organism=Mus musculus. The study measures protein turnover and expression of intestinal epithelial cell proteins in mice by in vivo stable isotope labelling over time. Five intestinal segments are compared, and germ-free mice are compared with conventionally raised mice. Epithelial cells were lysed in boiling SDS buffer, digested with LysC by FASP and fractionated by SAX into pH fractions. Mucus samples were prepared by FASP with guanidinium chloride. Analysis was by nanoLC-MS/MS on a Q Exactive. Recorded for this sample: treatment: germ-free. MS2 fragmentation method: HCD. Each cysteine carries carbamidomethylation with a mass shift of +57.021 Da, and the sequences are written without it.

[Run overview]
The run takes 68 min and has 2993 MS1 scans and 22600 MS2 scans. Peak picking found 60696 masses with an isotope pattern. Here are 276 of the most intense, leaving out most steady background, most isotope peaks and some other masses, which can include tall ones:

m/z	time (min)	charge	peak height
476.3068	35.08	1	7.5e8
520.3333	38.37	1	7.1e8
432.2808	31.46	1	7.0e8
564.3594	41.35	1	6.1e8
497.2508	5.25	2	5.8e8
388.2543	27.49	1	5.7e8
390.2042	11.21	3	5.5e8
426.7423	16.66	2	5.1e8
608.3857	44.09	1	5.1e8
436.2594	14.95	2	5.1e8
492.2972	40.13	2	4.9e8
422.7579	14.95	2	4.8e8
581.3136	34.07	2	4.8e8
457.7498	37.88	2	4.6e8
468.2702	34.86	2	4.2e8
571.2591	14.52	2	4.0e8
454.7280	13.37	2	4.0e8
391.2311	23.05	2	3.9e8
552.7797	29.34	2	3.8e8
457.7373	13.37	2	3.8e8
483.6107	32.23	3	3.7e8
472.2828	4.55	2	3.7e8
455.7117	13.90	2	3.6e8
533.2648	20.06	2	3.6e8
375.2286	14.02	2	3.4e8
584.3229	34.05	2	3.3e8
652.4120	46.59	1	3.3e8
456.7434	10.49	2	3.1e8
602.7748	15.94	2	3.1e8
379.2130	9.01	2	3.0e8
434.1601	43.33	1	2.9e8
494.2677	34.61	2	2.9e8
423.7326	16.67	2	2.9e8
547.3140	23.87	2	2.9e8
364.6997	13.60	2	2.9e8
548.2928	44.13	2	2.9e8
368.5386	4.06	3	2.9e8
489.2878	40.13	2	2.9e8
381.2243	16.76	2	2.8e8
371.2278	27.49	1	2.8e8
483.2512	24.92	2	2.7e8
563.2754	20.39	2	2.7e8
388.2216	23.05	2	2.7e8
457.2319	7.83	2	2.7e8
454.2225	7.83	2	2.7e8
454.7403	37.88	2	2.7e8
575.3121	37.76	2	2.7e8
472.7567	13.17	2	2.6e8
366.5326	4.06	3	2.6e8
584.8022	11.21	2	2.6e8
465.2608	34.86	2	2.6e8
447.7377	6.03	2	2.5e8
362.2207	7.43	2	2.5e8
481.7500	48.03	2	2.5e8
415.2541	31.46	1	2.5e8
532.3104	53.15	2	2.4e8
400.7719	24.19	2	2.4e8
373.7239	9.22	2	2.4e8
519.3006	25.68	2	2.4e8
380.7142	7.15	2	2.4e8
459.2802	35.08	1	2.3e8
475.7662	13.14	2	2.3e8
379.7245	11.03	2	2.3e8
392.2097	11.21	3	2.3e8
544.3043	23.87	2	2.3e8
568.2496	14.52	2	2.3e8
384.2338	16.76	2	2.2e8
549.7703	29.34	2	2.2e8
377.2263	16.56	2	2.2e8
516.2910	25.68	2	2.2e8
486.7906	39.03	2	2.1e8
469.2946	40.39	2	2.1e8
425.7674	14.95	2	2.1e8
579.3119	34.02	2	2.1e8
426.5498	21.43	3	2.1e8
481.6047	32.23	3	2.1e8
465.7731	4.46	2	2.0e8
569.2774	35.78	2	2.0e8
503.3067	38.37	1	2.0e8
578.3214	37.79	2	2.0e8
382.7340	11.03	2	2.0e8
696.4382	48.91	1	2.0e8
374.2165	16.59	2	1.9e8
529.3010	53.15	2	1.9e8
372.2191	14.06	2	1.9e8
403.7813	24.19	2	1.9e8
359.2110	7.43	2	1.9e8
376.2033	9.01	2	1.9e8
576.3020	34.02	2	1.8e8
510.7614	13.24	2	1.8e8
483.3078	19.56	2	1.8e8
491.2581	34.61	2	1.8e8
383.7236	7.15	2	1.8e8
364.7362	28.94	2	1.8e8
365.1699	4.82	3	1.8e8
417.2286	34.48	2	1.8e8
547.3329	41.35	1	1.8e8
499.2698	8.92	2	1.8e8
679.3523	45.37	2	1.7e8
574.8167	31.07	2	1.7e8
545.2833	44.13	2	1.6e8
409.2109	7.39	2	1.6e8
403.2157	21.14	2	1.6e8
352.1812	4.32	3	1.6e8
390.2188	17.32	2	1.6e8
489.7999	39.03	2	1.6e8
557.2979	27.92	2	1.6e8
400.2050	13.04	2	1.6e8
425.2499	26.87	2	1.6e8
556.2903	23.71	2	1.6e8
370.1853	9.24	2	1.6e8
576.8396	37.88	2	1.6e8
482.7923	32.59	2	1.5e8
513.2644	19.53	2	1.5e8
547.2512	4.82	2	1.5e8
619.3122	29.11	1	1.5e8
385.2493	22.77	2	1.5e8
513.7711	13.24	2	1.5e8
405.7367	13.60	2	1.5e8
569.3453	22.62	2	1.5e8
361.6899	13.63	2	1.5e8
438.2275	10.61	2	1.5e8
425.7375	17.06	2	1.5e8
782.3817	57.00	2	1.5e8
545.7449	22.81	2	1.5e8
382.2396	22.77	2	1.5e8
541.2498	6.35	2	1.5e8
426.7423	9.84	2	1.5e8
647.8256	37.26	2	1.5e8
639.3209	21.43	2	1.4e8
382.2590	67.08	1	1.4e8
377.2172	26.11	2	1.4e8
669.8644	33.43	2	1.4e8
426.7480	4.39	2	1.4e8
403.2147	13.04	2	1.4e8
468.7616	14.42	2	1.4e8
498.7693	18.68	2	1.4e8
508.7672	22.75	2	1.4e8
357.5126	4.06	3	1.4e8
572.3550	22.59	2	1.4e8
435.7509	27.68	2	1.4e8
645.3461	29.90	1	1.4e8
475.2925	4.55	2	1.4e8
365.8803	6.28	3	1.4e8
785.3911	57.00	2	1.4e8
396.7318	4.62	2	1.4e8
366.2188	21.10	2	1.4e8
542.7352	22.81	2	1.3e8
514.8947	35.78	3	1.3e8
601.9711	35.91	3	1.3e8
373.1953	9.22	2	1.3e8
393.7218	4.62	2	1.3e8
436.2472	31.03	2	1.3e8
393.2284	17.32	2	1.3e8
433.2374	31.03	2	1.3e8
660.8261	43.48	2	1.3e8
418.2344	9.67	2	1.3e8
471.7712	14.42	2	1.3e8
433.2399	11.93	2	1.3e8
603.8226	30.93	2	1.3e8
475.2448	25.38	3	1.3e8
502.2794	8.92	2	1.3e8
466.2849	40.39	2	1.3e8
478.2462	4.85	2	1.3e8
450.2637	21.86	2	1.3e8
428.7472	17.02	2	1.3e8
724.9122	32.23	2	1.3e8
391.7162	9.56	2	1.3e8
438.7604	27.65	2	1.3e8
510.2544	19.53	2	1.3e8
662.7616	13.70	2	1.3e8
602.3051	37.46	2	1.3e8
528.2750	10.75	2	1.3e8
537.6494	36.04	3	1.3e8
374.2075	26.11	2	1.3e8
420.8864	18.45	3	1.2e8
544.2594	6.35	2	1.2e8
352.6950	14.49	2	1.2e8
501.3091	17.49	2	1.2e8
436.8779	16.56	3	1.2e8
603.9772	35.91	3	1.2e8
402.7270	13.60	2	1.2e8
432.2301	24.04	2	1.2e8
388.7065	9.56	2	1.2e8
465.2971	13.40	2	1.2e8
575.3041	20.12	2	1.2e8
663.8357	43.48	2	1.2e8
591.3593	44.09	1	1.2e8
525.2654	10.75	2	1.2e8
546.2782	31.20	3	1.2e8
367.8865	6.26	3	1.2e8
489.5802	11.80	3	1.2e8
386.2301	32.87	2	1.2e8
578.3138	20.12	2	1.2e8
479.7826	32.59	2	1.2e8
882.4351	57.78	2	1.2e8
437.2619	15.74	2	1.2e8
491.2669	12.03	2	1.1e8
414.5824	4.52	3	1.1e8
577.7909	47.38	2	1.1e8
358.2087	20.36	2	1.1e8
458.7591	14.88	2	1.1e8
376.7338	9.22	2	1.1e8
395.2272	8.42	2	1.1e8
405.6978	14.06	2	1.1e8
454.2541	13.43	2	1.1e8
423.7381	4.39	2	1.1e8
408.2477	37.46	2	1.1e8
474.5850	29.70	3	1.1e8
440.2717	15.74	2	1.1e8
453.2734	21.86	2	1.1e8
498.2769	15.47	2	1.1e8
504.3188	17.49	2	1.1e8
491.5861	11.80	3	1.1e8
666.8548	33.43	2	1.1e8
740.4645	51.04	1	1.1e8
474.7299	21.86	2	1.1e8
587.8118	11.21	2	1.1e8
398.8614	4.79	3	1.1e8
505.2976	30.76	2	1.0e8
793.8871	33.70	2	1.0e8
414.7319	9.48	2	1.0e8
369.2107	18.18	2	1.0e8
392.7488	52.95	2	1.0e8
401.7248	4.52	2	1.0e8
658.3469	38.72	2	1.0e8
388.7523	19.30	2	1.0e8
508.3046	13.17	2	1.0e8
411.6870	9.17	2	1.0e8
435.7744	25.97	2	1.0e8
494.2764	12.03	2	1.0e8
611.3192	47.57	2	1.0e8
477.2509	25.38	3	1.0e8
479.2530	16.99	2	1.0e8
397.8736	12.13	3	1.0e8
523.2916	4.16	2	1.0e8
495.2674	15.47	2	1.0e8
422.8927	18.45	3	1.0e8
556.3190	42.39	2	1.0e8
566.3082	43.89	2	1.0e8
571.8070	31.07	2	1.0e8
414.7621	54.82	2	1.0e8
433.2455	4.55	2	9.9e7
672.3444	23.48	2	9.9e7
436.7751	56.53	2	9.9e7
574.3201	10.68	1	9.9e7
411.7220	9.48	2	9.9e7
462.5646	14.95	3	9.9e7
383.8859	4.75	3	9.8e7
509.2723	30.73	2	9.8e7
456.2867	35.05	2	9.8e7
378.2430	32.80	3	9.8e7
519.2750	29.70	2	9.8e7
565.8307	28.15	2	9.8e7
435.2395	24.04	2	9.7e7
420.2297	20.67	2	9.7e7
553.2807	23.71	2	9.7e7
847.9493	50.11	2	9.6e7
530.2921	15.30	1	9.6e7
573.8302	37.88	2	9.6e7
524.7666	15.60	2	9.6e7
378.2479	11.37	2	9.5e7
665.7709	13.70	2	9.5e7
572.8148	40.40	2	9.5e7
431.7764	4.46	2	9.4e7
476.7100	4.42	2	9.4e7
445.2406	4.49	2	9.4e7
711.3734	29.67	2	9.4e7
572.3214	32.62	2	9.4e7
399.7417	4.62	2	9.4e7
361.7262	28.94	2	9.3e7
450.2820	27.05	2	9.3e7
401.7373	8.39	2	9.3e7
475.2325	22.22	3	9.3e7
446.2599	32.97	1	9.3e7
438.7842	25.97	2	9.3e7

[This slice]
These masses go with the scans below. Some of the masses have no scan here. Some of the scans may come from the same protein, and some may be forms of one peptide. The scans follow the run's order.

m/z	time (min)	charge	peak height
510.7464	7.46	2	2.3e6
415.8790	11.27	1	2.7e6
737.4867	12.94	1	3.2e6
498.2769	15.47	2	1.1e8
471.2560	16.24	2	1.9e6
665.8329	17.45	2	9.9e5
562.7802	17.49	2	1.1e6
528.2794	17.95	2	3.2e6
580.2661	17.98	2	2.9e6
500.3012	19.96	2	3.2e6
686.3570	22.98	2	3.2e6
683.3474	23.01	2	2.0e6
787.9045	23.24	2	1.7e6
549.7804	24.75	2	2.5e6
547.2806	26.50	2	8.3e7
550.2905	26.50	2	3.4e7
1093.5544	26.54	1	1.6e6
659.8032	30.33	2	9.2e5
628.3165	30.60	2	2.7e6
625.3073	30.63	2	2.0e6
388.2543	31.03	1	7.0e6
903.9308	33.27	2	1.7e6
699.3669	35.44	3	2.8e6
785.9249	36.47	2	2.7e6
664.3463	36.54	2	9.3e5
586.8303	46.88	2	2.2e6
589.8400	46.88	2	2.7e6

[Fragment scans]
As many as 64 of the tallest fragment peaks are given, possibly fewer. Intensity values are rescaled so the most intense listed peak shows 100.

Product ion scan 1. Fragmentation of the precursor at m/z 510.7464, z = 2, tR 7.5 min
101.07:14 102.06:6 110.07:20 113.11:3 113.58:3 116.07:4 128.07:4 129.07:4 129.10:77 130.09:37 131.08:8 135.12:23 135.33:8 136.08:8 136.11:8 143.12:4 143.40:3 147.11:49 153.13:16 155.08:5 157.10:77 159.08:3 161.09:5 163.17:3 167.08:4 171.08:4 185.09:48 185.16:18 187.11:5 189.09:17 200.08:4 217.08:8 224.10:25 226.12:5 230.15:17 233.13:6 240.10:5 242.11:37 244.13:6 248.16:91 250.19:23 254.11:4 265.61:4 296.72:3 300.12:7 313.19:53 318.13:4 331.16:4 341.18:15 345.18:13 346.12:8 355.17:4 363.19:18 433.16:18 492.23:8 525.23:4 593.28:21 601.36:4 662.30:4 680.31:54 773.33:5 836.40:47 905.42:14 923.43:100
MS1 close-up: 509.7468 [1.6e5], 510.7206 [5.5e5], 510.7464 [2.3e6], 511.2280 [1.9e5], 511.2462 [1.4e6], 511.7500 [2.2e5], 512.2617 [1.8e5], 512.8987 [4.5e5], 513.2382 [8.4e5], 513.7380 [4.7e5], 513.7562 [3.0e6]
Annotated peaks: y1 +K 147.11, y2 +T 248.16, y3 +D 363.19, y4 +E 492.23, y5 +T 593.28, y6 +S 680.31, y8 +GV 836.40, y9 +S 923.43, b2 +PS 185.09, b3 +G 242.11, b4 +V 341.18, b8 773.33, y1-H2O 129.10, y1-NH3 130.09, y2-H2O 230.15, y3-H2O 345.18, y6-H2O 662.30, y9-H2O 905.42, b2-H2O 167.08, b3-H2O 224.10, a2 157.10, a4 313.19, internal ST-CO 161.09, internal ST-H2O 171.08, internal VS 187.11, internal ST 189.09, internal DT 217.08, internal SGV-H2O 226.12, internal SGV 244.13, internal STE-H2O 300.12, internal STE 318.13, internal SGVS 331.16, internal TED 346.12, internal STED 433.16, immonium E 102.06
ID: PSGVSTEDTK (confidence 0.99)
Source protein: Mitotic interactor and substrate of PLK1 (Misp, Q9D279)

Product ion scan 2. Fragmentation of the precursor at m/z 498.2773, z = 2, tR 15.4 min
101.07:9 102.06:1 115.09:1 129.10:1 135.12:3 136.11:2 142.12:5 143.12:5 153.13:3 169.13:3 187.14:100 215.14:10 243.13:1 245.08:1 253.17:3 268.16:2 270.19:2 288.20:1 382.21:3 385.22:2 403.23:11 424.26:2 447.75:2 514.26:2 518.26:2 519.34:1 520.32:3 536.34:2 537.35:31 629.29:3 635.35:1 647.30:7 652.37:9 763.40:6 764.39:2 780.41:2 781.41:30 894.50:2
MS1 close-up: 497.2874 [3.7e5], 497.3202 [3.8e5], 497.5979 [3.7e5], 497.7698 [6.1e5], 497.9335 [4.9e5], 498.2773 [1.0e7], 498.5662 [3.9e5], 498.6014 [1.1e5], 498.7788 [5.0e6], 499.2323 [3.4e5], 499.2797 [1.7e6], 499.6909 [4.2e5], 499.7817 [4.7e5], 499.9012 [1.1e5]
Annotated peaks: no assignments
ID: no confident match

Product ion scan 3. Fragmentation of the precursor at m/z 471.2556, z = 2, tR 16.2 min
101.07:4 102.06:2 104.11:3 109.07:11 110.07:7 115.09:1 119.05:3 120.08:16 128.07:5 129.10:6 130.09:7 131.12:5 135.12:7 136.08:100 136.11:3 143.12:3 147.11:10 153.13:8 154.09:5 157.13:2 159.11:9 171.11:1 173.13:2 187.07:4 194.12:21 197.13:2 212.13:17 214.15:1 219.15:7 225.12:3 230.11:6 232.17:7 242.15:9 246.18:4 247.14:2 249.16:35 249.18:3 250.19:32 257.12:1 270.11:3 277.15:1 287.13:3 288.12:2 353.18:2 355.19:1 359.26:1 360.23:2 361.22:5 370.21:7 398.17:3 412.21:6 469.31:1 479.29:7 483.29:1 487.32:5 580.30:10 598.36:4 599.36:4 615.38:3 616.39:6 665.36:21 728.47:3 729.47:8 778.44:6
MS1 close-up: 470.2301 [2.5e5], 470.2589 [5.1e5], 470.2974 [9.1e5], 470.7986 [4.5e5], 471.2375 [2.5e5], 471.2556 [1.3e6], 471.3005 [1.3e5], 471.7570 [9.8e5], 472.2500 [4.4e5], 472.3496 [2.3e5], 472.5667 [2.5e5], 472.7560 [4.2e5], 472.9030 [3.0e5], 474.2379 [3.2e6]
Annotated peaks: y1 +K(+6) 153.13, y2 +P 250.19, y4 +TQ 479.29, y6 +GE 665.36, y7 +L 778.44, b2 +YL 277.15, y1-H2O 135.12, y1-NH3 136.11, y2-H2O 232.17, y3-H2O 360.23, y3-NH3 361.22, a2 249.16, internal LG-CO 143.12, internal LG 171.11, internal GE 187.07, internal TQ 230.11, internal GET-H2O 270.11, internal GET 288.12, immonium Q 101.07, immonium E 102.06, immonium Y 136.08
ID: YLGETQPK(+6) (confidence 0.99)
Source protein: Deoxynucleoside triphosphate triphosphohydrolase SAMHD1 (Samhd1, Q60710)

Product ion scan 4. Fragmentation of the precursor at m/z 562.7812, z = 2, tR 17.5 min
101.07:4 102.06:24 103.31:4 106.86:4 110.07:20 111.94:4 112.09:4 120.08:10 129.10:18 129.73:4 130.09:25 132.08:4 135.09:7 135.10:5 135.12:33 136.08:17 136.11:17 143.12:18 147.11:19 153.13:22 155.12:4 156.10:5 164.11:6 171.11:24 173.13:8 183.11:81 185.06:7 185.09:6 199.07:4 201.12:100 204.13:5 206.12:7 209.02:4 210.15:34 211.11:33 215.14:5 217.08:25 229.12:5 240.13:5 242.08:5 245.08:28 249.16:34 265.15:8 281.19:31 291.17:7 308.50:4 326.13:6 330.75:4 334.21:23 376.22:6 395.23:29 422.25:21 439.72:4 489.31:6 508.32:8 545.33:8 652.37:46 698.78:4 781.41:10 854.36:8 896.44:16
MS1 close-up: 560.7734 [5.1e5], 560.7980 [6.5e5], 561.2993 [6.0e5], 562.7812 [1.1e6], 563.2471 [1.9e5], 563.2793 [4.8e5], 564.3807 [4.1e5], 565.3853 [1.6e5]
Annotated peaks: y1 +K(+6) 153.13, y2 +G 210.15, y3 +A 281.19, y4 +N 395.23, y5 +L 508.32, y7 +GS 652.37, y8 +E 781.41, y9 +D 896.44, b2 +EV 229.12, y1-H2O 135.12, y1-NH3 136.11, y9-H2O++ 439.72, b2-H2O 211.11, b3-H2O 326.13, a1 102.06, a2 201.12, internal DE-CO 217.08, internal DE 245.08
ID: EVDEGSLNAGK(+6) (confidence 0.99)
Source protein: Hexokinase HKDC1 (Hkdc1, Q91W97)

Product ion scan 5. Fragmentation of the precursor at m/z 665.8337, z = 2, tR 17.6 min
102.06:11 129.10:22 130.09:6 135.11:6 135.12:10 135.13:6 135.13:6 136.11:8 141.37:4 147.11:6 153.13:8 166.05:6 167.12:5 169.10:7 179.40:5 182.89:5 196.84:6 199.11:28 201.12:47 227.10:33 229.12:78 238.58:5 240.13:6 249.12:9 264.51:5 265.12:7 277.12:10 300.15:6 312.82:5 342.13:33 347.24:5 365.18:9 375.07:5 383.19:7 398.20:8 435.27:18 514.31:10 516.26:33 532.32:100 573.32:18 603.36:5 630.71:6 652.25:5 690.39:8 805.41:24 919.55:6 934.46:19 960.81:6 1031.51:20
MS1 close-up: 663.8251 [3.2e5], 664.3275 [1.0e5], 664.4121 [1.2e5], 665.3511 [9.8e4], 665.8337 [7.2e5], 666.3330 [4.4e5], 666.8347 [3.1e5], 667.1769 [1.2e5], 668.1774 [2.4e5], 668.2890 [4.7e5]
Annotated peaks: y1 +K(+6) 153.13, y4 +PGQ 435.27, y5 +P 532.32, y6 +A 603.36, y7 +S 690.39, y8 +D 805.41, y9 +E 934.46, y10 +P 1031.51, y10++ 516.26, b2 +VE 229.12, b3 +A 300.15, y1-H2O 135.12, y1-NH3 136.11, a2 201.12, internal AP 169.10, internal PE-CO 199.11, internal PE 227.10, internal PED 342.13, immonium E 102.06
ID: VEAPEDSAPPGQK(+6) (confidence 0.99)
Source protein: Mitotic interactor and substrate of PLK1 (Misp, Q9D279)

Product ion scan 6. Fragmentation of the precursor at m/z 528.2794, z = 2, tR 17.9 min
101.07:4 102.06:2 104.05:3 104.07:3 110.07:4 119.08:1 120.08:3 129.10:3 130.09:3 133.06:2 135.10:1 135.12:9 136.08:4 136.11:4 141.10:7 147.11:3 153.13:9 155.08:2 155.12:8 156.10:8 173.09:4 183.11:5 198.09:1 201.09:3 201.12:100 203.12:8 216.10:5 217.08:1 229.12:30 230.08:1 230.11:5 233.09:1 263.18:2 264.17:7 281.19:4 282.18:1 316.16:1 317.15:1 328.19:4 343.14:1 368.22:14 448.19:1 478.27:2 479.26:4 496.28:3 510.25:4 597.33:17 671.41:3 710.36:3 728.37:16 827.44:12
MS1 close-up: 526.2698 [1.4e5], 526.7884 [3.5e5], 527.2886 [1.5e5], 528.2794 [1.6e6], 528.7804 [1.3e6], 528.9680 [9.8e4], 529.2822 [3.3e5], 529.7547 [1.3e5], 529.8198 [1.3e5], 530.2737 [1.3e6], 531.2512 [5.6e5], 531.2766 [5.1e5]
Annotated peaks: y1 +K(+6) 153.13, y2 +Q 281.19, y3 +S 368.22, y4 +Q 496.28, y5 +T 597.33, y6 +M 728.37, y7 +V 827.44, b2 +DI 229.12, b3 +V 328.19, y1-H2O 135.12, y1-NH3 136.11, y2-H2O 263.18, y2-NH3 264.17, y4-H2O 478.27, y4-NH3 479.26, y6-H2O 710.36, a2 201.12, internal QS-H2O 198.09, internal QS 216.10, internal TQ 230.11, internal MT 233.09, internal TQS 317.15, internal MTQS 448.19, immonium Q 101.07, immonium M 104.05
ID: DIVMTQSQK(+6) (confidence 0.99)
Source protein: Immunoglobulin kappa variable 6-13 (Igkv6-13, A0A0G2JGY3)

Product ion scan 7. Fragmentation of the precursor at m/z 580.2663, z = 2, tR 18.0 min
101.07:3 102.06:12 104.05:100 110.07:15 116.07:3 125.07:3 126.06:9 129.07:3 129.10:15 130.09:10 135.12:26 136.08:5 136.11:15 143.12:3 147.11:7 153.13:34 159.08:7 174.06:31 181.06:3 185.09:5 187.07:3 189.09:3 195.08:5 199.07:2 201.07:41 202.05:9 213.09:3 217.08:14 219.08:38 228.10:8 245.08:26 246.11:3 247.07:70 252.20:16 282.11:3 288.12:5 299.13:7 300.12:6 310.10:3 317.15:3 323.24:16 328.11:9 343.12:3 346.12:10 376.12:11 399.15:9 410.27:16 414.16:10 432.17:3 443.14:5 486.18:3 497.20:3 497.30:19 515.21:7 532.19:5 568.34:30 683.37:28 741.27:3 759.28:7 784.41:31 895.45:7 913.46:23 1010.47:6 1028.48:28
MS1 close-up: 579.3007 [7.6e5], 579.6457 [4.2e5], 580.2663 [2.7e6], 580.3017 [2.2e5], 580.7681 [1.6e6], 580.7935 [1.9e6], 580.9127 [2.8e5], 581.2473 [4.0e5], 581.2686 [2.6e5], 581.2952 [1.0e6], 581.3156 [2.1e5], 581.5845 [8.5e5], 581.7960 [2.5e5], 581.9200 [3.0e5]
Annotated peaks: y1 +K(+6) 153.13, y2 +V 252.20, y3 +A 323.24, y4 +S 410.27, y5 +S 497.30, y6 +A 568.34, y7 +D 683.37, y8 +T 784.41, y9 +E 913.46, y10 +D 1028.48, b2 +MD 247.07, b3 +E 376.12, y1-H2O 135.12, y1-NH3 136.11, y9-H2O 895.45, y10-H2O 1010.47, a2 219.08, internal AS 159.08, internal DA 187.07, internal TD-CO 189.09, internal TD-H2O 199.07, internal TD 217.08, internal ASS-H2O 228.10, internal DE 245.08, internal ASS 246.11, internal TDA 288.12, internal ASSA 317.15, internal DET-H2O 328.11, internal DET 346.12, immonium E 102.06, immonium M 104.05
ID: MDETDASSAVK(+6) (confidence 0.99)
Source protein: TAR DNA-binding protein 43 (Tardbp, Q921F2)

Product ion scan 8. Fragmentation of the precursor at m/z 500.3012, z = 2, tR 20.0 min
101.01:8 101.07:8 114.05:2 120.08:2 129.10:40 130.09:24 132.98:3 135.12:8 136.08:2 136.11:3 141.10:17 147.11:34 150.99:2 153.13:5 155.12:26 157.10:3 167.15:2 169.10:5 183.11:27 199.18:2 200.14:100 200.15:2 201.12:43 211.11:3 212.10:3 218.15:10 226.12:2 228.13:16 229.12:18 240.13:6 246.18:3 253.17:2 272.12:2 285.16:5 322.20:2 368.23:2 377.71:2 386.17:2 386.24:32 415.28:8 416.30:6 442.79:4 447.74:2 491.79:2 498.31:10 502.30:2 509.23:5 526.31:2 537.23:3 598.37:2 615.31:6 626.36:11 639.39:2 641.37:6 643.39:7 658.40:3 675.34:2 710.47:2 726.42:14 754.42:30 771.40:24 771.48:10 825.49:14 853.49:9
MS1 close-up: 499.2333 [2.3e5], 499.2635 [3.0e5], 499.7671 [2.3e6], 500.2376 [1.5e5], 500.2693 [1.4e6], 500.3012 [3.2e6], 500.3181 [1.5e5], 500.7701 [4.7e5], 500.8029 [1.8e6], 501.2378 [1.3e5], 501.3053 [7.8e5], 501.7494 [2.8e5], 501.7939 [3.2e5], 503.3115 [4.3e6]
Annotated peaks: y1 +K 147.11, y2 +V 246.18, y4 +QQ 502.30, y5 +R 658.40, y6 +L 771.48, y6++ 386.24, y7++ +L 442.79, b2 +DL 229.12, b4 +LR 498.31, b5 +Q 626.36, b6 +Q 754.42, b6++ 377.71, b7 +V 853.49, y1-H2O 129.10, y1-NH3 130.09, y5-NH3 641.37, b2-H2O 211.11, a2 201.12, a5 598.37, a6 726.42, a7 825.49, precursor-NH3++ 491.79, internal LRQQ 526.31, immonium Q 101.07
ID: DLLRQQVK (confidence 0.99)
Source protein: Thrombospondin-4 (Thbs4, Q9Z1T2)

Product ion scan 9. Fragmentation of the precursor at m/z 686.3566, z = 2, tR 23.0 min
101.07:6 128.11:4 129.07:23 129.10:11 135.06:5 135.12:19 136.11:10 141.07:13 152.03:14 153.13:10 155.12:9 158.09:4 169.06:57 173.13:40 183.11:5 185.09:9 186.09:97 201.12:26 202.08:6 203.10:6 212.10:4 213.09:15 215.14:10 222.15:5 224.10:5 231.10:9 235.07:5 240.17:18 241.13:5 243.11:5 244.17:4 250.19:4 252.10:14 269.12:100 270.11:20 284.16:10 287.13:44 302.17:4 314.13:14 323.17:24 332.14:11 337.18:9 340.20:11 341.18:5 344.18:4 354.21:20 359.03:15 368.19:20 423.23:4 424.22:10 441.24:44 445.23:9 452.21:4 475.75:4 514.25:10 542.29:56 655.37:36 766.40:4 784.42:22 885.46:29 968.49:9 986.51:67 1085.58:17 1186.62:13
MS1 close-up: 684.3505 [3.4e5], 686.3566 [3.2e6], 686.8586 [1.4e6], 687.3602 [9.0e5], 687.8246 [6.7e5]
Annotated peaks: y1 +K(+6) 153.13, y2 +S 240.17, y3 +N 354.21, y4 +S 441.24, y5 +T 542.29, y6 +I 655.37, y7 +E 784.42, y8 +T 885.46, y9 +T 986.51, y10 +V 1085.58, y11 +T 1186.62, b2 +GQ 186.09, b3 +T 287.13, y1-H2O 135.12, y1-NH3 136.11, y2-H2O 222.15, y3-NH3 337.18, y4-H2O 423.23, y4-NH3 424.22, y7-H2O 766.40, y9-H2O 968.49, b2-NH3 169.06, b3-H2O 269.12, b3-NH3 270.11, b4-H2O 368.19, a2 158.09, internal TV-CO 173.13, internal TV-H2O 183.11, internal TT-H2O 185.09, internal TV 201.12, internal SN 202.08, internal TT 203.10, internal TE-H2O 213.09, internal IT 215.14, internal TE 231.10, internal TVT-H2O 284.16, internal TVT 302.17, internal TTE-H2O 314.13, internal TTE 332.14, internal TEI 344.18, internal TTEI 445.23, immonium Q 101.07
ID: GQTVTTEITSNSK(+6) (confidence 0.99)
Source protein: Mucin-4 (Muc4, Q8JZM8)

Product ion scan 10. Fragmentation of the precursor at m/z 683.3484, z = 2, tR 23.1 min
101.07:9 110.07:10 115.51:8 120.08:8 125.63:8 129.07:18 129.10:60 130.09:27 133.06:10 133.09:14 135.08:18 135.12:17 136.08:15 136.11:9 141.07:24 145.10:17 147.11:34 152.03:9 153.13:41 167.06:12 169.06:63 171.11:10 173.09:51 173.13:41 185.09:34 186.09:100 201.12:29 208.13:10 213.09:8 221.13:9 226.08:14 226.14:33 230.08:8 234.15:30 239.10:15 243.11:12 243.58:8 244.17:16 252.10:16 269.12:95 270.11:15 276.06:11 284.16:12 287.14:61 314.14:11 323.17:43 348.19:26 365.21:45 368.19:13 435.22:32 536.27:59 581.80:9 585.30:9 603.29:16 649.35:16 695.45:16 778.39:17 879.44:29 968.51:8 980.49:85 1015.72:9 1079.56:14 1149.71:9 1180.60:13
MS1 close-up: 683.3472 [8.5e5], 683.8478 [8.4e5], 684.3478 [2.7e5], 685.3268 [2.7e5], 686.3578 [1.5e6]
Relative to scan 9, this peptide measures about 6.02 Da lighter. The peaks in common include that scan's b2 and b3. Moved by the same mass: that scan's y1 to 147.11, y2 to 234.15, y3 to 348.19, y4 to 435.22, y5 to 536.27.
Annotated peaks: y1 +K 147.11, y2 +S 234.15, y3 +N 348.19, y4 +S 435.22, y5 +T 536.27, y6 +I 649.35, y7 +E 778.39, y8 +T 879.44, y9 +T 980.49, y10 +V 1079.56, y11 +T 1180.60, b2 +GQ 186.09, b3 +T 287.14, y1-H2O 129.10, y1-NH3 130.09, y11-H2O++ 581.80, b2-NH3 169.06, b3-H2O 269.12, b3-NH3 270.11, b4-H2O 368.19, internal TV-CO 173.13, internal TV 201.12, immonium Q 101.07
ID: GQTVTTEITSNSK (confidence 0.99)
Source protein: Mucin-4 (Muc4, Q8JZM8)

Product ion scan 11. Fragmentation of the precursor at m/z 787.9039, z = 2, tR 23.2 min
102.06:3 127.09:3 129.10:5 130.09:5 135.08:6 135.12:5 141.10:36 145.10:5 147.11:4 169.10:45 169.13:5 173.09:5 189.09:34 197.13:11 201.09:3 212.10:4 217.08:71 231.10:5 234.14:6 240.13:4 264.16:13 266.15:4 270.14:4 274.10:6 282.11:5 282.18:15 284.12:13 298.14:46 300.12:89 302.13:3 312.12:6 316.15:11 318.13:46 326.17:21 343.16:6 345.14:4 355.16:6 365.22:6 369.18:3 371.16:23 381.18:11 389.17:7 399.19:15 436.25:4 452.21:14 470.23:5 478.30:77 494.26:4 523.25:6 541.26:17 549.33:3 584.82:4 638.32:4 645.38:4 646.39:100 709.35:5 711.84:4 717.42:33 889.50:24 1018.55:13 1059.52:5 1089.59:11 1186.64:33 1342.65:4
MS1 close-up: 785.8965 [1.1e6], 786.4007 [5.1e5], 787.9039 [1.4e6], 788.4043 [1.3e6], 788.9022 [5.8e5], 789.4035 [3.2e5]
Annotated peaks: y2 +EK(+6) 282.18, y4 +PV 478.30, y5 +A 549.33, y6 +P 646.39, y7 +A 717.42, y9 +TA 889.50, y10 +E 1018.55, y11 +A 1089.59, y12 +P 1186.64, b2 +SE 217.08, b3 +T 318.13, b4 +A 389.17, y1-H2O 135.12, y2-H2O 264.16, y9-H2O++ 436.25, y12-H2O++ 584.82, b3-H2O 300.12, b4-H2O 371.16, a2 189.09, internal AP-CO 141.10, internal TA-CO 145.10, internal AP 169.10, internal PV-CO 169.13, internal TA 173.09, internal PV 197.13, internal AE 201.09, internal ET 231.10, internal APA 240.13, internal PAP 266.15, internal TAP 270.14, internal ETA-H2O 284.12, internal PAE 298.14, internal ETA 302.13, internal PVE 326.17, internal PAPV 365.22, internal APAE 369.18, internal ETAP 399.19, internal PAETA 470.23, internal PAPVE 494.26, internal PAETAA 541.26, immonium E 102.06
ID: SETAPAETAAPAPVEK(+6) (confidence 0.99)
Source protein: Histone H1.5 (H1-5, P43276)

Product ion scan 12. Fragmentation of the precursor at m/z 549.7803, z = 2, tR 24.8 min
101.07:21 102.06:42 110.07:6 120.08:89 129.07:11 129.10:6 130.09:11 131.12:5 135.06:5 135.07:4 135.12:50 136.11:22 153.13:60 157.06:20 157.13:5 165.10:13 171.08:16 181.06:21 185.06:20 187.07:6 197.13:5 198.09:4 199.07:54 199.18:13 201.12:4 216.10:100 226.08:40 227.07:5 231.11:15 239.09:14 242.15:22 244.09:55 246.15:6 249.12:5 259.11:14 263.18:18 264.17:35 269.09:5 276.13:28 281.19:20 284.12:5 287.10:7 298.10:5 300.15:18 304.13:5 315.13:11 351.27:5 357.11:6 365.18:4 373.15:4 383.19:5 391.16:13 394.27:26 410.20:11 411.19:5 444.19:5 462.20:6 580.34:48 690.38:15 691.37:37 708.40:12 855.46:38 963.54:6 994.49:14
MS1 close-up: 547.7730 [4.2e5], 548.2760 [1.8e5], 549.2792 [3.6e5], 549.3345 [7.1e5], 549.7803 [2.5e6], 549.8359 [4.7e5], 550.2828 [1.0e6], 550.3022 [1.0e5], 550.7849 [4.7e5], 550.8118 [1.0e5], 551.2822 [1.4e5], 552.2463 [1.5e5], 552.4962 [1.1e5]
Annotated peaks: y1 +K(+6) 153.13, y2 +Q 281.19, y3 +L 394.27, y5 +GE 580.34, y6 +Q 708.40, y7 +F 855.46, b2 +NE 244.09, b3 +F 391.16, y1-H2O 135.12, y1-NH3 136.11, y2-H2O 263.18, y2-NH3 264.17, y6-H2O 690.38, y6-NH3 691.37, b2-H2O 226.08, b2-NH3 227.07, b3-H2O 373.15, a2 216.10, internal GE 187.07, internal LQ 242.15, internal FQ 276.13, internal GEL 300.15, internal QGE 315.13, internal EFQG 462.20, immonium Q 101.07, immonium E 102.06, immonium F 120.08
ID: NEFQGELQK(+6) (confidence 0.99)
Source protein: Golgi membrane protein 1 (Golm1, Q91XA2)

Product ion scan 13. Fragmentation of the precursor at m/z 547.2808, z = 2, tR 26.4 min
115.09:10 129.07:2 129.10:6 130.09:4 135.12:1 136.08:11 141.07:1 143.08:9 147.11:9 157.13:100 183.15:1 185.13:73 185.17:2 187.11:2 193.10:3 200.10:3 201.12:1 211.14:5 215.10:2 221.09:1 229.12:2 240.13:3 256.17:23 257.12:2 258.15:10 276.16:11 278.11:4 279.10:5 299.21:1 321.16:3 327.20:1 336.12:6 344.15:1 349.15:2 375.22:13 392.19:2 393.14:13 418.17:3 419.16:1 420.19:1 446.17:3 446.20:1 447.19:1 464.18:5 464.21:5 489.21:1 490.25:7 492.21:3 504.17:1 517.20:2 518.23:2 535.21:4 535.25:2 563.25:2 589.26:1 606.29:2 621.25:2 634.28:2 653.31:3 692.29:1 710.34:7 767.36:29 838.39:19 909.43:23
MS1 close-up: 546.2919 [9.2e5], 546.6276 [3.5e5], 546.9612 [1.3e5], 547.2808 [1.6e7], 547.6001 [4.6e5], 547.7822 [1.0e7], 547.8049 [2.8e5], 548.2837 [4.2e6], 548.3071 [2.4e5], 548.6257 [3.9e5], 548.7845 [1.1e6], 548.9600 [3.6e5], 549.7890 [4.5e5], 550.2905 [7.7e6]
Annotated peaks: y1 +K 147.11, y2 +E 276.16, y3 +V 375.22, y4 +D 490.25, y5 +Y 653.31, y6 +G 710.34, y7 +G 767.36, y8 +A 838.39, y9 +A 909.43, b2 +AL 185.13, b3 +A 256.17, b4 +A 327.20, y1-H2O 129.10, y1-NH3 130.09, y2-H2O 258.15, a2 157.13, a4 299.21, internal AA-CO 115.09, internal AG 129.07, internal AA 143.08, internal DV-CO 187.11, internal GY-CO 193.10, internal AAG 200.10, internal VE-CO 201.12, internal DV 215.10, internal GY 221.09, internal VE 229.12, internal AAGG 257.12, internal GGY 278.11, internal YD 279.10, internal GYD 336.12, internal DVE 344.15, internal AGGY 349.15, internal GGYD 393.14, immonium Y 136.08
ID: ALAAGGYDVEK (confidence 0.99)
Source protein: Histone H1.5 (H1-5, P43276)

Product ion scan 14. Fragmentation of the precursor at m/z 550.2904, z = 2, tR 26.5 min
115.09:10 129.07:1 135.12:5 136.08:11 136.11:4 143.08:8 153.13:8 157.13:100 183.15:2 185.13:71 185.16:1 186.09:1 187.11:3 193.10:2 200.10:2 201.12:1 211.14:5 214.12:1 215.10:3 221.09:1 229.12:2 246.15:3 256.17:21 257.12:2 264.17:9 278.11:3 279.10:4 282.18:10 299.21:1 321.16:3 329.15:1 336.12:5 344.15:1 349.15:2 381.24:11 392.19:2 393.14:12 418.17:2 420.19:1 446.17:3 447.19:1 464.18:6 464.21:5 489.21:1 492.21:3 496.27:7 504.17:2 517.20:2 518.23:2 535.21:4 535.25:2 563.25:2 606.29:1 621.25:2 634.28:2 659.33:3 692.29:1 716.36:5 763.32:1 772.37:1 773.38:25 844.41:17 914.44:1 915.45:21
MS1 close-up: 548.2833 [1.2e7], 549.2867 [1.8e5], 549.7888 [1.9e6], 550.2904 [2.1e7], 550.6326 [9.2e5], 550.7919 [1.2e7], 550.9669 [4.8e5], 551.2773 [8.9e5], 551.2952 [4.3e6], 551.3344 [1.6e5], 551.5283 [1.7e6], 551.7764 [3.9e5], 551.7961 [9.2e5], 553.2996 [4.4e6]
Relative to scan 13, the neutral mass is about 6.02 Da heavier. The peaks in common include that scan's b2 and b3. Moved by the same mass: scan 13's y1 to 153.13, y2 to 282.18, y3 to 381.24, y4 to 496.27, y5 to 659.33.
Annotated peaks: y1 +K(+6) 153.13, y2 +E 282.18, y3 +V 381.24, y4 +D 496.27, y5 +Y 659.33, y6 +G 716.36, y7 +G 773.38, y8 +A 844.41, y9 +A 915.45, b2 +AL 185.13, b3 +A 256.17, y1-H2O 135.12, y1-NH3 136.11, y2-H2O 264.17, a2 157.13, internal AA-CO 115.09, internal AG 129.07, internal AA 143.08, internal AGG 186.09, internal DV-CO 187.11, internal GY-CO 193.10, internal AAG 200.10, internal VE-CO 201.12, internal DV 215.10, internal GY 221.09, internal VE 229.12, internal AAGG 257.12, internal GGY 278.11, internal YD 279.10, internal GYD 336.12, internal DVE 344.15, internal AGGY 349.15, internal GGYD 393.14, immonium Y 136.08
ID: ALAAGGYDVEK(+6) (confidence 0.99)
Source protein: Histone H1.5 (H1-5, P43276)

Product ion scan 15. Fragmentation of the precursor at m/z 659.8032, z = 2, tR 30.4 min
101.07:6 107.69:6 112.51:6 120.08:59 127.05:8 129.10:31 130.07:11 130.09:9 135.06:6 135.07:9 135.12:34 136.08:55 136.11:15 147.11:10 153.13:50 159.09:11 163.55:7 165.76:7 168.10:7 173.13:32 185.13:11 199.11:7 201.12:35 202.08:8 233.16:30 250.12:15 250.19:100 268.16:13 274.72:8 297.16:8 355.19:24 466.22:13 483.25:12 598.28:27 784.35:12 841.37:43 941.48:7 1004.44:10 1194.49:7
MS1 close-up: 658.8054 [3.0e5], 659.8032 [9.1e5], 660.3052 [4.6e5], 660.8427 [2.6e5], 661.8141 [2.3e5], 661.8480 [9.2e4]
Annotated peaks: y1 +K(+6) 153.13, y2 +D 268.16, y3 +S 355.19, y4 +Q 483.25, y5 +D 598.28, y6 +W 784.35, y7 +G 841.37, y8 +Y 1004.44, b2 +IS 201.12, y1-H2O 135.12, y1-NH3 136.11, y4-NH3 466.22, b3-H2O 297.16, a2 173.13, internal SN 202.08, immonium Q 101.07, immonium Y 136.08, immonium W 159.09
ID: ISNYGWDQSDK(+6) (confidence 0.99)
Source protein: Calcyclin-binding protein (Cacybp, Q9CXW3)

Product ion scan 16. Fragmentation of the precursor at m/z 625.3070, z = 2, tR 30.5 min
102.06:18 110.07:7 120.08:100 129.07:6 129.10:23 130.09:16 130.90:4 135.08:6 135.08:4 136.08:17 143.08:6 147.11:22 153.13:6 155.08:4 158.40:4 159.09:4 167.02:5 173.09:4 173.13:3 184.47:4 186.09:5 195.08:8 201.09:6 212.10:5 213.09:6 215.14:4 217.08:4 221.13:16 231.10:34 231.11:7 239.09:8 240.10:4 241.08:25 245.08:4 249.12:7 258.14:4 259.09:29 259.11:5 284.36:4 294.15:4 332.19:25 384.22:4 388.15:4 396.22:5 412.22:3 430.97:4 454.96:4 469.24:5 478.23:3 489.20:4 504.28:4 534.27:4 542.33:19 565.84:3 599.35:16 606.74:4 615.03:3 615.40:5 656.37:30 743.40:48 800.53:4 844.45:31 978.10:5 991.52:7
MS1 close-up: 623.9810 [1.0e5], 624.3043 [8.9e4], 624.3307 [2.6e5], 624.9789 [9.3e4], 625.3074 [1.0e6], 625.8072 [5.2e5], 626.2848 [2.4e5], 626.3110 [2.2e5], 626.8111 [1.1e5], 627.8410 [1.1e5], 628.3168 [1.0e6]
Annotated peaks: y1 +K 147.11, y3 +GQ 332.19, y5 +PL 542.33, y6 +G 599.35, y7 +G 656.37, y8 +S 743.40, y9 +T 844.45, y10 +F 991.52, b2 +EE 259.09, y1-H2O 129.10, y1-NH3 130.09, y2-NH3 258.14, b2-H2O 241.08, b3-H2O 388.15, b4-H2O 489.20, a1 102.06, a2 231.10, internal GP 155.08, internal GQ 186.09, internal GGP 212.10, internal FT-CO 221.13, internal FT-H2O 231.11, internal FT 249.12, internal PLGQ 396.22, immonium F 120.08
ID: EEFTSGGPLGQK (confidence 0.99)
Source protein: Platelet-activating factor acetylhydrolase IB subunit beta (Pafah1b1, P63005)

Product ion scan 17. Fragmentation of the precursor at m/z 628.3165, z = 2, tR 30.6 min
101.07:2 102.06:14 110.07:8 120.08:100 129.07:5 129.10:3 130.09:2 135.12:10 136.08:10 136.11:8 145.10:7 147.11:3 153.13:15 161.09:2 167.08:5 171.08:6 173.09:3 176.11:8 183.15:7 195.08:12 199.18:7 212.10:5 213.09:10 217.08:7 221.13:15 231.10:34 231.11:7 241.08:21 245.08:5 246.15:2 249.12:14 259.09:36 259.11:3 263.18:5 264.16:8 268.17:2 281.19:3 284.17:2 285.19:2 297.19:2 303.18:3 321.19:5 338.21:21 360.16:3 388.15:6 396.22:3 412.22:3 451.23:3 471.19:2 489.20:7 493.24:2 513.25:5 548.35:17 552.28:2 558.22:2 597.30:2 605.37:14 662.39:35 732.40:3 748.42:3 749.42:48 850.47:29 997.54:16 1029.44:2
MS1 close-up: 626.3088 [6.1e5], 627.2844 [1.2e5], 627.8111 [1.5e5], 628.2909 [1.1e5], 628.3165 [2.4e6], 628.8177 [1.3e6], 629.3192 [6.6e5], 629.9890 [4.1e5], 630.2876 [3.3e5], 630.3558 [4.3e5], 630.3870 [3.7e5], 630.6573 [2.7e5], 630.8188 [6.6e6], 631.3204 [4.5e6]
Against scan 16, this peptide measures about 6.02 Da heavier. Recurring here: scan 16's b2. Shifted by that mass: that scan's y1 to 153.13, y3 to 338.21, y5 to 548.35, y6 to 605.37, y7 to 662.39.
Annotated peaks: y1 +K(+6) 153.13, y2 +Q 281.19, y3 +G 338.21, y5 +PL 548.35, y6 +G 605.37, y7 +G 662.39, y8 +S 749.42, y9 +T 850.47, y10 +F 997.54, b2 +EE 259.09, y1-H2O 135.12, y1-NH3 136.11, y2-H2O 263.18, y2-NH3 264.16, y3-NH3 321.19, y8-NH3 732.40, b2-H2O 241.08, b3-H2O 388.15, b4-H2O 489.20, a1 102.06, a2 231.10, internal GGP 212.10, internal FT-CO 221.13, internal FT-H2O 231.11, internal FT 249.12, internal GPL 268.17, internal PLGQ 396.22, immonium Q 101.07, immonium F 120.08
ID: EEFTSGGPLGQK(+6) (confidence 0.99)
Source protein: Platelet-activating factor acetylhydrolase IB subunit beta (Pafah1b1, P63005)

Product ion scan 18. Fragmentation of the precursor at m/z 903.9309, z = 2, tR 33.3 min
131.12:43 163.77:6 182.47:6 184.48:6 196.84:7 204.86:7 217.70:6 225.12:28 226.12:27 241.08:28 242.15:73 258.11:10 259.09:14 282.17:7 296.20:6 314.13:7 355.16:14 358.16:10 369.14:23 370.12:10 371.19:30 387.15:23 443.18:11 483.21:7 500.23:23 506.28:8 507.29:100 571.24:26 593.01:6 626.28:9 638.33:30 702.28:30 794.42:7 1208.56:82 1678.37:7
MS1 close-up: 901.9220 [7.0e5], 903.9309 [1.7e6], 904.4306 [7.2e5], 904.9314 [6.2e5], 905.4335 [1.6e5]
Annotated peaks: y2 +EK(+6) 282.17, y4 +PQ 507.29, y5 +M 638.33, y10 1208.56, b2 +LQ 242.15, b3 +E 371.19, b4 +E 500.23, b2-NH3 225.12, b4-NH3 483.21, internal PQ 226.12, internal EE-H2O 241.08, internal QE 258.11, internal EE 259.09, internal PSE 314.13, internal PQE 355.16, internal EEV 358.16, internal QEE-H2O 369.14, internal QEE 387.15, internal PSEE 443.18, internal PSEEQ 571.24, internal PSEEQM 702.28
ID: LQEEVPSEEQMPQEK(+6) (confidence 0.99)
Source protein: Golgi membrane protein 1 (Golm1, Q91XA2)

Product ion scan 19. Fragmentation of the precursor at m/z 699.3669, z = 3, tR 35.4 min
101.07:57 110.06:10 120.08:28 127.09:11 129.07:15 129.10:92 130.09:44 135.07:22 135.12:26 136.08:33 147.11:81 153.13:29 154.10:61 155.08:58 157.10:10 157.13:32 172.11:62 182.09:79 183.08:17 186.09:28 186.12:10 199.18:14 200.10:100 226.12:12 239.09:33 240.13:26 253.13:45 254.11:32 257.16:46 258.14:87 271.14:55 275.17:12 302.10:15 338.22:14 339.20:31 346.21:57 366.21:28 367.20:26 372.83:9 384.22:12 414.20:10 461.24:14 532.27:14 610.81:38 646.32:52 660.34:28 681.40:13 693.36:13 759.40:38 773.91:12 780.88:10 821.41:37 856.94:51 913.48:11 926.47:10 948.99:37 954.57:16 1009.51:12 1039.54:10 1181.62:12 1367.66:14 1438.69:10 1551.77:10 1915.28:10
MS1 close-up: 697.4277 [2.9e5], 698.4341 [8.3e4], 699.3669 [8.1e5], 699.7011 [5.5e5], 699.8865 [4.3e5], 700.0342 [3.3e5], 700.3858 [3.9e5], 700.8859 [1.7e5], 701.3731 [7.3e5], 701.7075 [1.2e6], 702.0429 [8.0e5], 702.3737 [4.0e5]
Annotated peaks: y1 +K 147.11, y2 +Q 275.17, y3 +A 346.21, y4 +D 461.24, y5 +A 532.27, y6 +N 646.32, y7 +L 759.40, y15++ 821.41, y16++ +A 856.94, y17++ +L 913.48, y18++ +A 948.99, b2 +QA 200.10, b3 +A 271.14, b4 +L 384.22, y1-H2O 129.10, y1-NH3 130.09, y2-H2O 257.16, y2-NH3 258.14, y11-H2O 1181.62, b2-H2O 182.09, b2-NH3 183.08, b3-H2O 253.13, b3-NH3 254.11, b4-H2O 366.21, b4-NH3 367.20, b12-H2O++ 610.81, b13-H2O++ 660.34, b15-H2O++ 773.91, a1 101.07, a2 172.11, precursor-H2O+++ 693.36, internal AG 129.07, internal NA 186.09, internal LNAD 414.20
ID: QAALAGNDRNINVLNADAQK (confidence 0.99)
Source protein: Golgi membrane protein 1 (Golm1, Q91XA2)

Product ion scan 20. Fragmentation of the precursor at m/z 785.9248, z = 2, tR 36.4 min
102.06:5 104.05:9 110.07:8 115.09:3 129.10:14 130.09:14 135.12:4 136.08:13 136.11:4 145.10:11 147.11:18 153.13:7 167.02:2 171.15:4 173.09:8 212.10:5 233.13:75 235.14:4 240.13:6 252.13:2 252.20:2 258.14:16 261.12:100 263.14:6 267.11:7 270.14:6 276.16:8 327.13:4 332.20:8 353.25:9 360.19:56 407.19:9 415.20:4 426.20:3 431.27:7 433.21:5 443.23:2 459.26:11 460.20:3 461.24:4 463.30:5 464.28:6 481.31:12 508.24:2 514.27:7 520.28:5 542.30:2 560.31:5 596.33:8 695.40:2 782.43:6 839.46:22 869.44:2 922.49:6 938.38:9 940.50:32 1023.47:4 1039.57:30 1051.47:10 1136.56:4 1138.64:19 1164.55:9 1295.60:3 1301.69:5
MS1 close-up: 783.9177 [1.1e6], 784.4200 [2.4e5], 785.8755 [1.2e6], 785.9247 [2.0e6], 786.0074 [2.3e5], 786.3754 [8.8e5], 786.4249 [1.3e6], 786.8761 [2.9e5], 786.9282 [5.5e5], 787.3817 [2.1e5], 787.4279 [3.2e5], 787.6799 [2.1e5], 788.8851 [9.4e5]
Annotated peaks: y1 +K(+6) 153.13, y2 +V 252.20, y3 +T 353.25, y4 +Q 481.31, y5 +D 596.33, y6 +V 695.40, y7 +S 782.43, y8 +G 839.46, y9 +T 940.50, y10 +V 1039.57, y11 +V 1138.64, y12 +Y 1301.69, b2 +TA 173.09, b3 +P 270.14, b4 +Y 433.21, y1-H2O 135.12, y1-NH3 136.11, y4-H2O 463.30, y4-NH3 464.28, y9-H2O 922.49, b3-H2O 252.13, b4-H2O 415.20, b5-H2O 514.27, a2 145.10, internal VTG-H2O 240.13, internal VTG 258.14, internal PYV 360.19, internal PYVV 459.26, internal PYVVT 560.31, immonium Y 136.08
ID: TAPYVVTGSVDQTVK(+6) (confidence 0.99)
Source protein: Platelet-activating factor acetylhydrolase IB subunit beta (Pafah1b1, P63005)

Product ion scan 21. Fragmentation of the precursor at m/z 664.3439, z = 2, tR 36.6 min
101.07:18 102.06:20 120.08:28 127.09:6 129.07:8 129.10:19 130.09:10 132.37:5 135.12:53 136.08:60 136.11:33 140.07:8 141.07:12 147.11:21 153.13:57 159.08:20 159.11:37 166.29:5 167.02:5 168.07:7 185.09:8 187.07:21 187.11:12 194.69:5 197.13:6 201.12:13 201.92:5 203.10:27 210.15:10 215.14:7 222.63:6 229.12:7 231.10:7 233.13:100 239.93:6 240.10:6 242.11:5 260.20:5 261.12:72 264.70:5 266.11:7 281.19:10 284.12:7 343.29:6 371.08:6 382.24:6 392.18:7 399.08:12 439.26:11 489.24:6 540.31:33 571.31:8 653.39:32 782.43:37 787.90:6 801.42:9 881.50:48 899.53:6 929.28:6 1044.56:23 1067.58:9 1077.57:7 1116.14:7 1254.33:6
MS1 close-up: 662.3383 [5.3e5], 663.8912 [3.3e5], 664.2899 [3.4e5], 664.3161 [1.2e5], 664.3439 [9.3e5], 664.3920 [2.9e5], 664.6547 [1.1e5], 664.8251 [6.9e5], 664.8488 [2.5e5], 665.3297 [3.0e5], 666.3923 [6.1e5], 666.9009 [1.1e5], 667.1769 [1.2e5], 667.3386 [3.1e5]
Annotated peaks: y1 +K(+6) 153.13, y2 +G 210.15, y3 +A 281.19, y4 +T 382.24, y5 +G 439.26, y6 +T 540.31, y7 +I 653.39, y8 +E 782.43, y9 +V 881.50, y10 +Y 1044.56, y11++ +P 571.31, b2 +AD 187.07, b3 +P 284.12, y1-H2O 135.12, y1-NH3 136.11, b3-H2O 266.11, a2 159.08, internal YVE 392.18, internal PYVE 489.24, immonium E 102.06, immonium Y 136.08
ID: ADPYVEITGTAGK(+6) (confidence 0.99)
Source protein: Deoxynucleoside triphosphate triphosphohydrolase SAMHD1 (Samhd1, Q60710)

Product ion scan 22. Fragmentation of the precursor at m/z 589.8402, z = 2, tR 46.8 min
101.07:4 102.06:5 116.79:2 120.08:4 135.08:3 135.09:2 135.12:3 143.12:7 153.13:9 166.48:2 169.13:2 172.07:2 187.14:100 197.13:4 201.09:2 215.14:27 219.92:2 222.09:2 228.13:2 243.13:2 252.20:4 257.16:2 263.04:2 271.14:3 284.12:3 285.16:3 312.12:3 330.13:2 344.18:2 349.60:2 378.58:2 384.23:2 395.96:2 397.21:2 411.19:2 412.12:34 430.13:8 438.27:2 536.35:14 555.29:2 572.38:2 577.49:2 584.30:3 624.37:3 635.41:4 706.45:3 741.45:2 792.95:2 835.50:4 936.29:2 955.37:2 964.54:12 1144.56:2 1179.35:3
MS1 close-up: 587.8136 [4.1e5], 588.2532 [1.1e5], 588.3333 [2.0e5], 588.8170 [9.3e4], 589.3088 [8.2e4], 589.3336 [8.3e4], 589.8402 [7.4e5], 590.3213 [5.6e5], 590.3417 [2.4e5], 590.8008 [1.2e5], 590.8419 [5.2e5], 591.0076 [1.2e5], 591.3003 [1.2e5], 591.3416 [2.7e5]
Annotated peaks: y1 +K(+6) 153.13, y2 +V 252.20, y5 +GNI 536.35, y6 +V 635.41, y7 +A 706.45, y8 +E 835.50, y9 +E 964.54, b2 +TL 215.14, b3 +E 344.18, y1-H2O 135.12, b2-H2O 197.13, a2 187.14, internal GN 172.07, internal EA 201.09, internal NI 228.13, internal LE 243.13, internal VGN 271.14, internal GNI 285.16, internal EEA-H2O 312.12, internal EEA 330.13, internal VGNI 384.23, immonium E 102.06
ID: TLEEAVGNIVK(+6) (confidence 0.99)
Source protein: Coatomer subunit gamma-1 (Copg1, Q9QZE5)

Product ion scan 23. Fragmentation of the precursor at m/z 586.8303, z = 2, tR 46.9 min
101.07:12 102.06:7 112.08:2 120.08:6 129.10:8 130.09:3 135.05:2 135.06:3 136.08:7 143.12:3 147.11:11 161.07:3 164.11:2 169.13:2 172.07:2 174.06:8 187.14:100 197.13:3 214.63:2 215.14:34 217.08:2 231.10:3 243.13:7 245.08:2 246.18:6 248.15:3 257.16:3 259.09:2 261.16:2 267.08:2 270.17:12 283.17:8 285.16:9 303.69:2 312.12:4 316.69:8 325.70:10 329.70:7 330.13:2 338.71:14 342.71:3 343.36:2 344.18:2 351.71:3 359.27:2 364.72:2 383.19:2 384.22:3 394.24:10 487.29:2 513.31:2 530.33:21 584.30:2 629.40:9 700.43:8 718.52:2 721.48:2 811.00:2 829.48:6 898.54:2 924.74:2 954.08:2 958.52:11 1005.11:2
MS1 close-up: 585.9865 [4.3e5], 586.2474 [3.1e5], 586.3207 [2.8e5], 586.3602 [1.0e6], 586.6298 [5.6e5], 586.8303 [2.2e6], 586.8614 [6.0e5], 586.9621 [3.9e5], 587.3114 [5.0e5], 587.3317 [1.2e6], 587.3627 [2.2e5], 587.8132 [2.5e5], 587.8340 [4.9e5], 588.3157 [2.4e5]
Against scan 22, this peptide measures about 6.02 Da lighter. Recurring here: scan 22's b2 and b3. Shifted by that mass: scan 22's y1 to 147.11, y2 to 246.18, y5 to 530.33, y6 to 629.40, y7 to 700.43.
Annotated peaks: y1 +K 147.11, y2 +V 246.18, y3 +I 359.27, y5 +GN 530.33, y6 +V 629.40, y7 +A 700.43, y8 +E 829.48, y9 +E 958.52, b2 +TL 215.14, b3 +E 344.18, y1-H2O 129.10, y1-NH3 130.09, y5-NH3 513.31, y5-NH3++ 257.16, b2-H2O 197.13, a2 187.14, internal GN 172.07, internal EE-CO 231.10, internal LE 243.13, internal EE 259.09, internal GNI 285.16, internal EEA-H2O 312.12, internal EEA 330.13, internal VGNI 384.22, immonium E 102.06
ID: TLEEAVGNIVK (confidence 0.99)
Source protein: Coatomer subunit gamma-1 (Copg1, Q9QZE5)

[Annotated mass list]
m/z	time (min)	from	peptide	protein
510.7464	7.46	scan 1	PSGVSTEDTK	Misp
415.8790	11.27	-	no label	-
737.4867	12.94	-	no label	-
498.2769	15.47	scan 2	no label	-
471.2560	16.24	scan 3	YLGETQPK(+6)	Samhd1
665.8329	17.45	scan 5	VEAPEDSAPPGQK(+6)	Misp
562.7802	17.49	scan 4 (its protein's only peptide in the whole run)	EVDEGSLNAGK(+6)	Hkdc1 (rests on one peptide)
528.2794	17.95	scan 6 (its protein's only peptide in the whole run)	DIVMTQSQK(+6)	Igkv6-13 (rests on one peptide)
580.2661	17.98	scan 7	MDETDASSAVK(+6)	Tardbp
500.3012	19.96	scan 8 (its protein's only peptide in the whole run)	DLLRQQVK	Thbs4 (rests on one peptide)
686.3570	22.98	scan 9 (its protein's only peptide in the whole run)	GQTVTTEITSNSK(+6)	Muc4 (rests on one peptide)
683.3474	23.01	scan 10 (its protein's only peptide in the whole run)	GQTVTTEITSNSK	Muc4 (rests on one peptide)
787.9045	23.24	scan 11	SETAPAETAAPAPVEK(+6)	H1-5
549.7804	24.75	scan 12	NEFQGELQK(+6)	Golm1
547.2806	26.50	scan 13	ALAAGGYDVEK	H1-5
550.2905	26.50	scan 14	ALAAGGYDVEK(+6)	H1-5
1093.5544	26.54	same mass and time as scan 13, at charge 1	ALAAGGYDVEK	H1-5
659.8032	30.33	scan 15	ISNYGWDQSDK(+6)	Cacybp
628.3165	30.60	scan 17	EEFTSGGPLGQK(+6)	Pafah1b1
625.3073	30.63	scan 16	EEFTSGGPLGQK	Pafah1b1
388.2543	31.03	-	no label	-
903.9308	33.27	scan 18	LQEEVPSEEQMPQEK(+6)	Golm1
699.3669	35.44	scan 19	QAALAGNDRNINVLNADAQK	Golm1
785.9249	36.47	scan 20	TAPYVVTGSVDQTVK(+6)	Pafah1b1
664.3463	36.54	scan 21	ADPYVEITGTAGK(+6)	Samhd1
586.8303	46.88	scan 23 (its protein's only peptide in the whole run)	TLEEAVGNIVK	Copg1 (rests on one peptide)
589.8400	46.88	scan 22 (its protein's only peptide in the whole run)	TLEEAVGNIVK(+6)	Copg1 (rests on one peptide)

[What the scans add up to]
- Scans 1 and 5: 2 peptides of Mitotic interactor and substrate of PLK1 (Misp, Q9D279). These scans cover residues 415-424 and 588-600 of its 648 residues.
- Scans 3 and 21: 2 peptides of Deoxynucleoside triphosphate triphosphohydrolase SAMHD1 (Samhd1, Q60710). These scans cover residues 436-448 and 499-506 of its 658 residues.
- Scans 11, 13 and 14: 2 peptides of Histone H1.5 (H1-5, P43276). These scans cover residues 2-17 and 65-75 of its 223 residues.
- Scans 12, 18 and 19: 3 peptides of Golgi membrane protein 1 (Golm1, Q91XA2). These scans cover residues 68-76, 207-221 and 346-365 of its 393 residues.
- Scans 16, 17 and 20: 2 peptides of Platelet-activating factor acetylhydrolase IB subunit beta (Pafah1b1, P63005). These scans cover residues 77-88 and 391-405 of its 410 residues.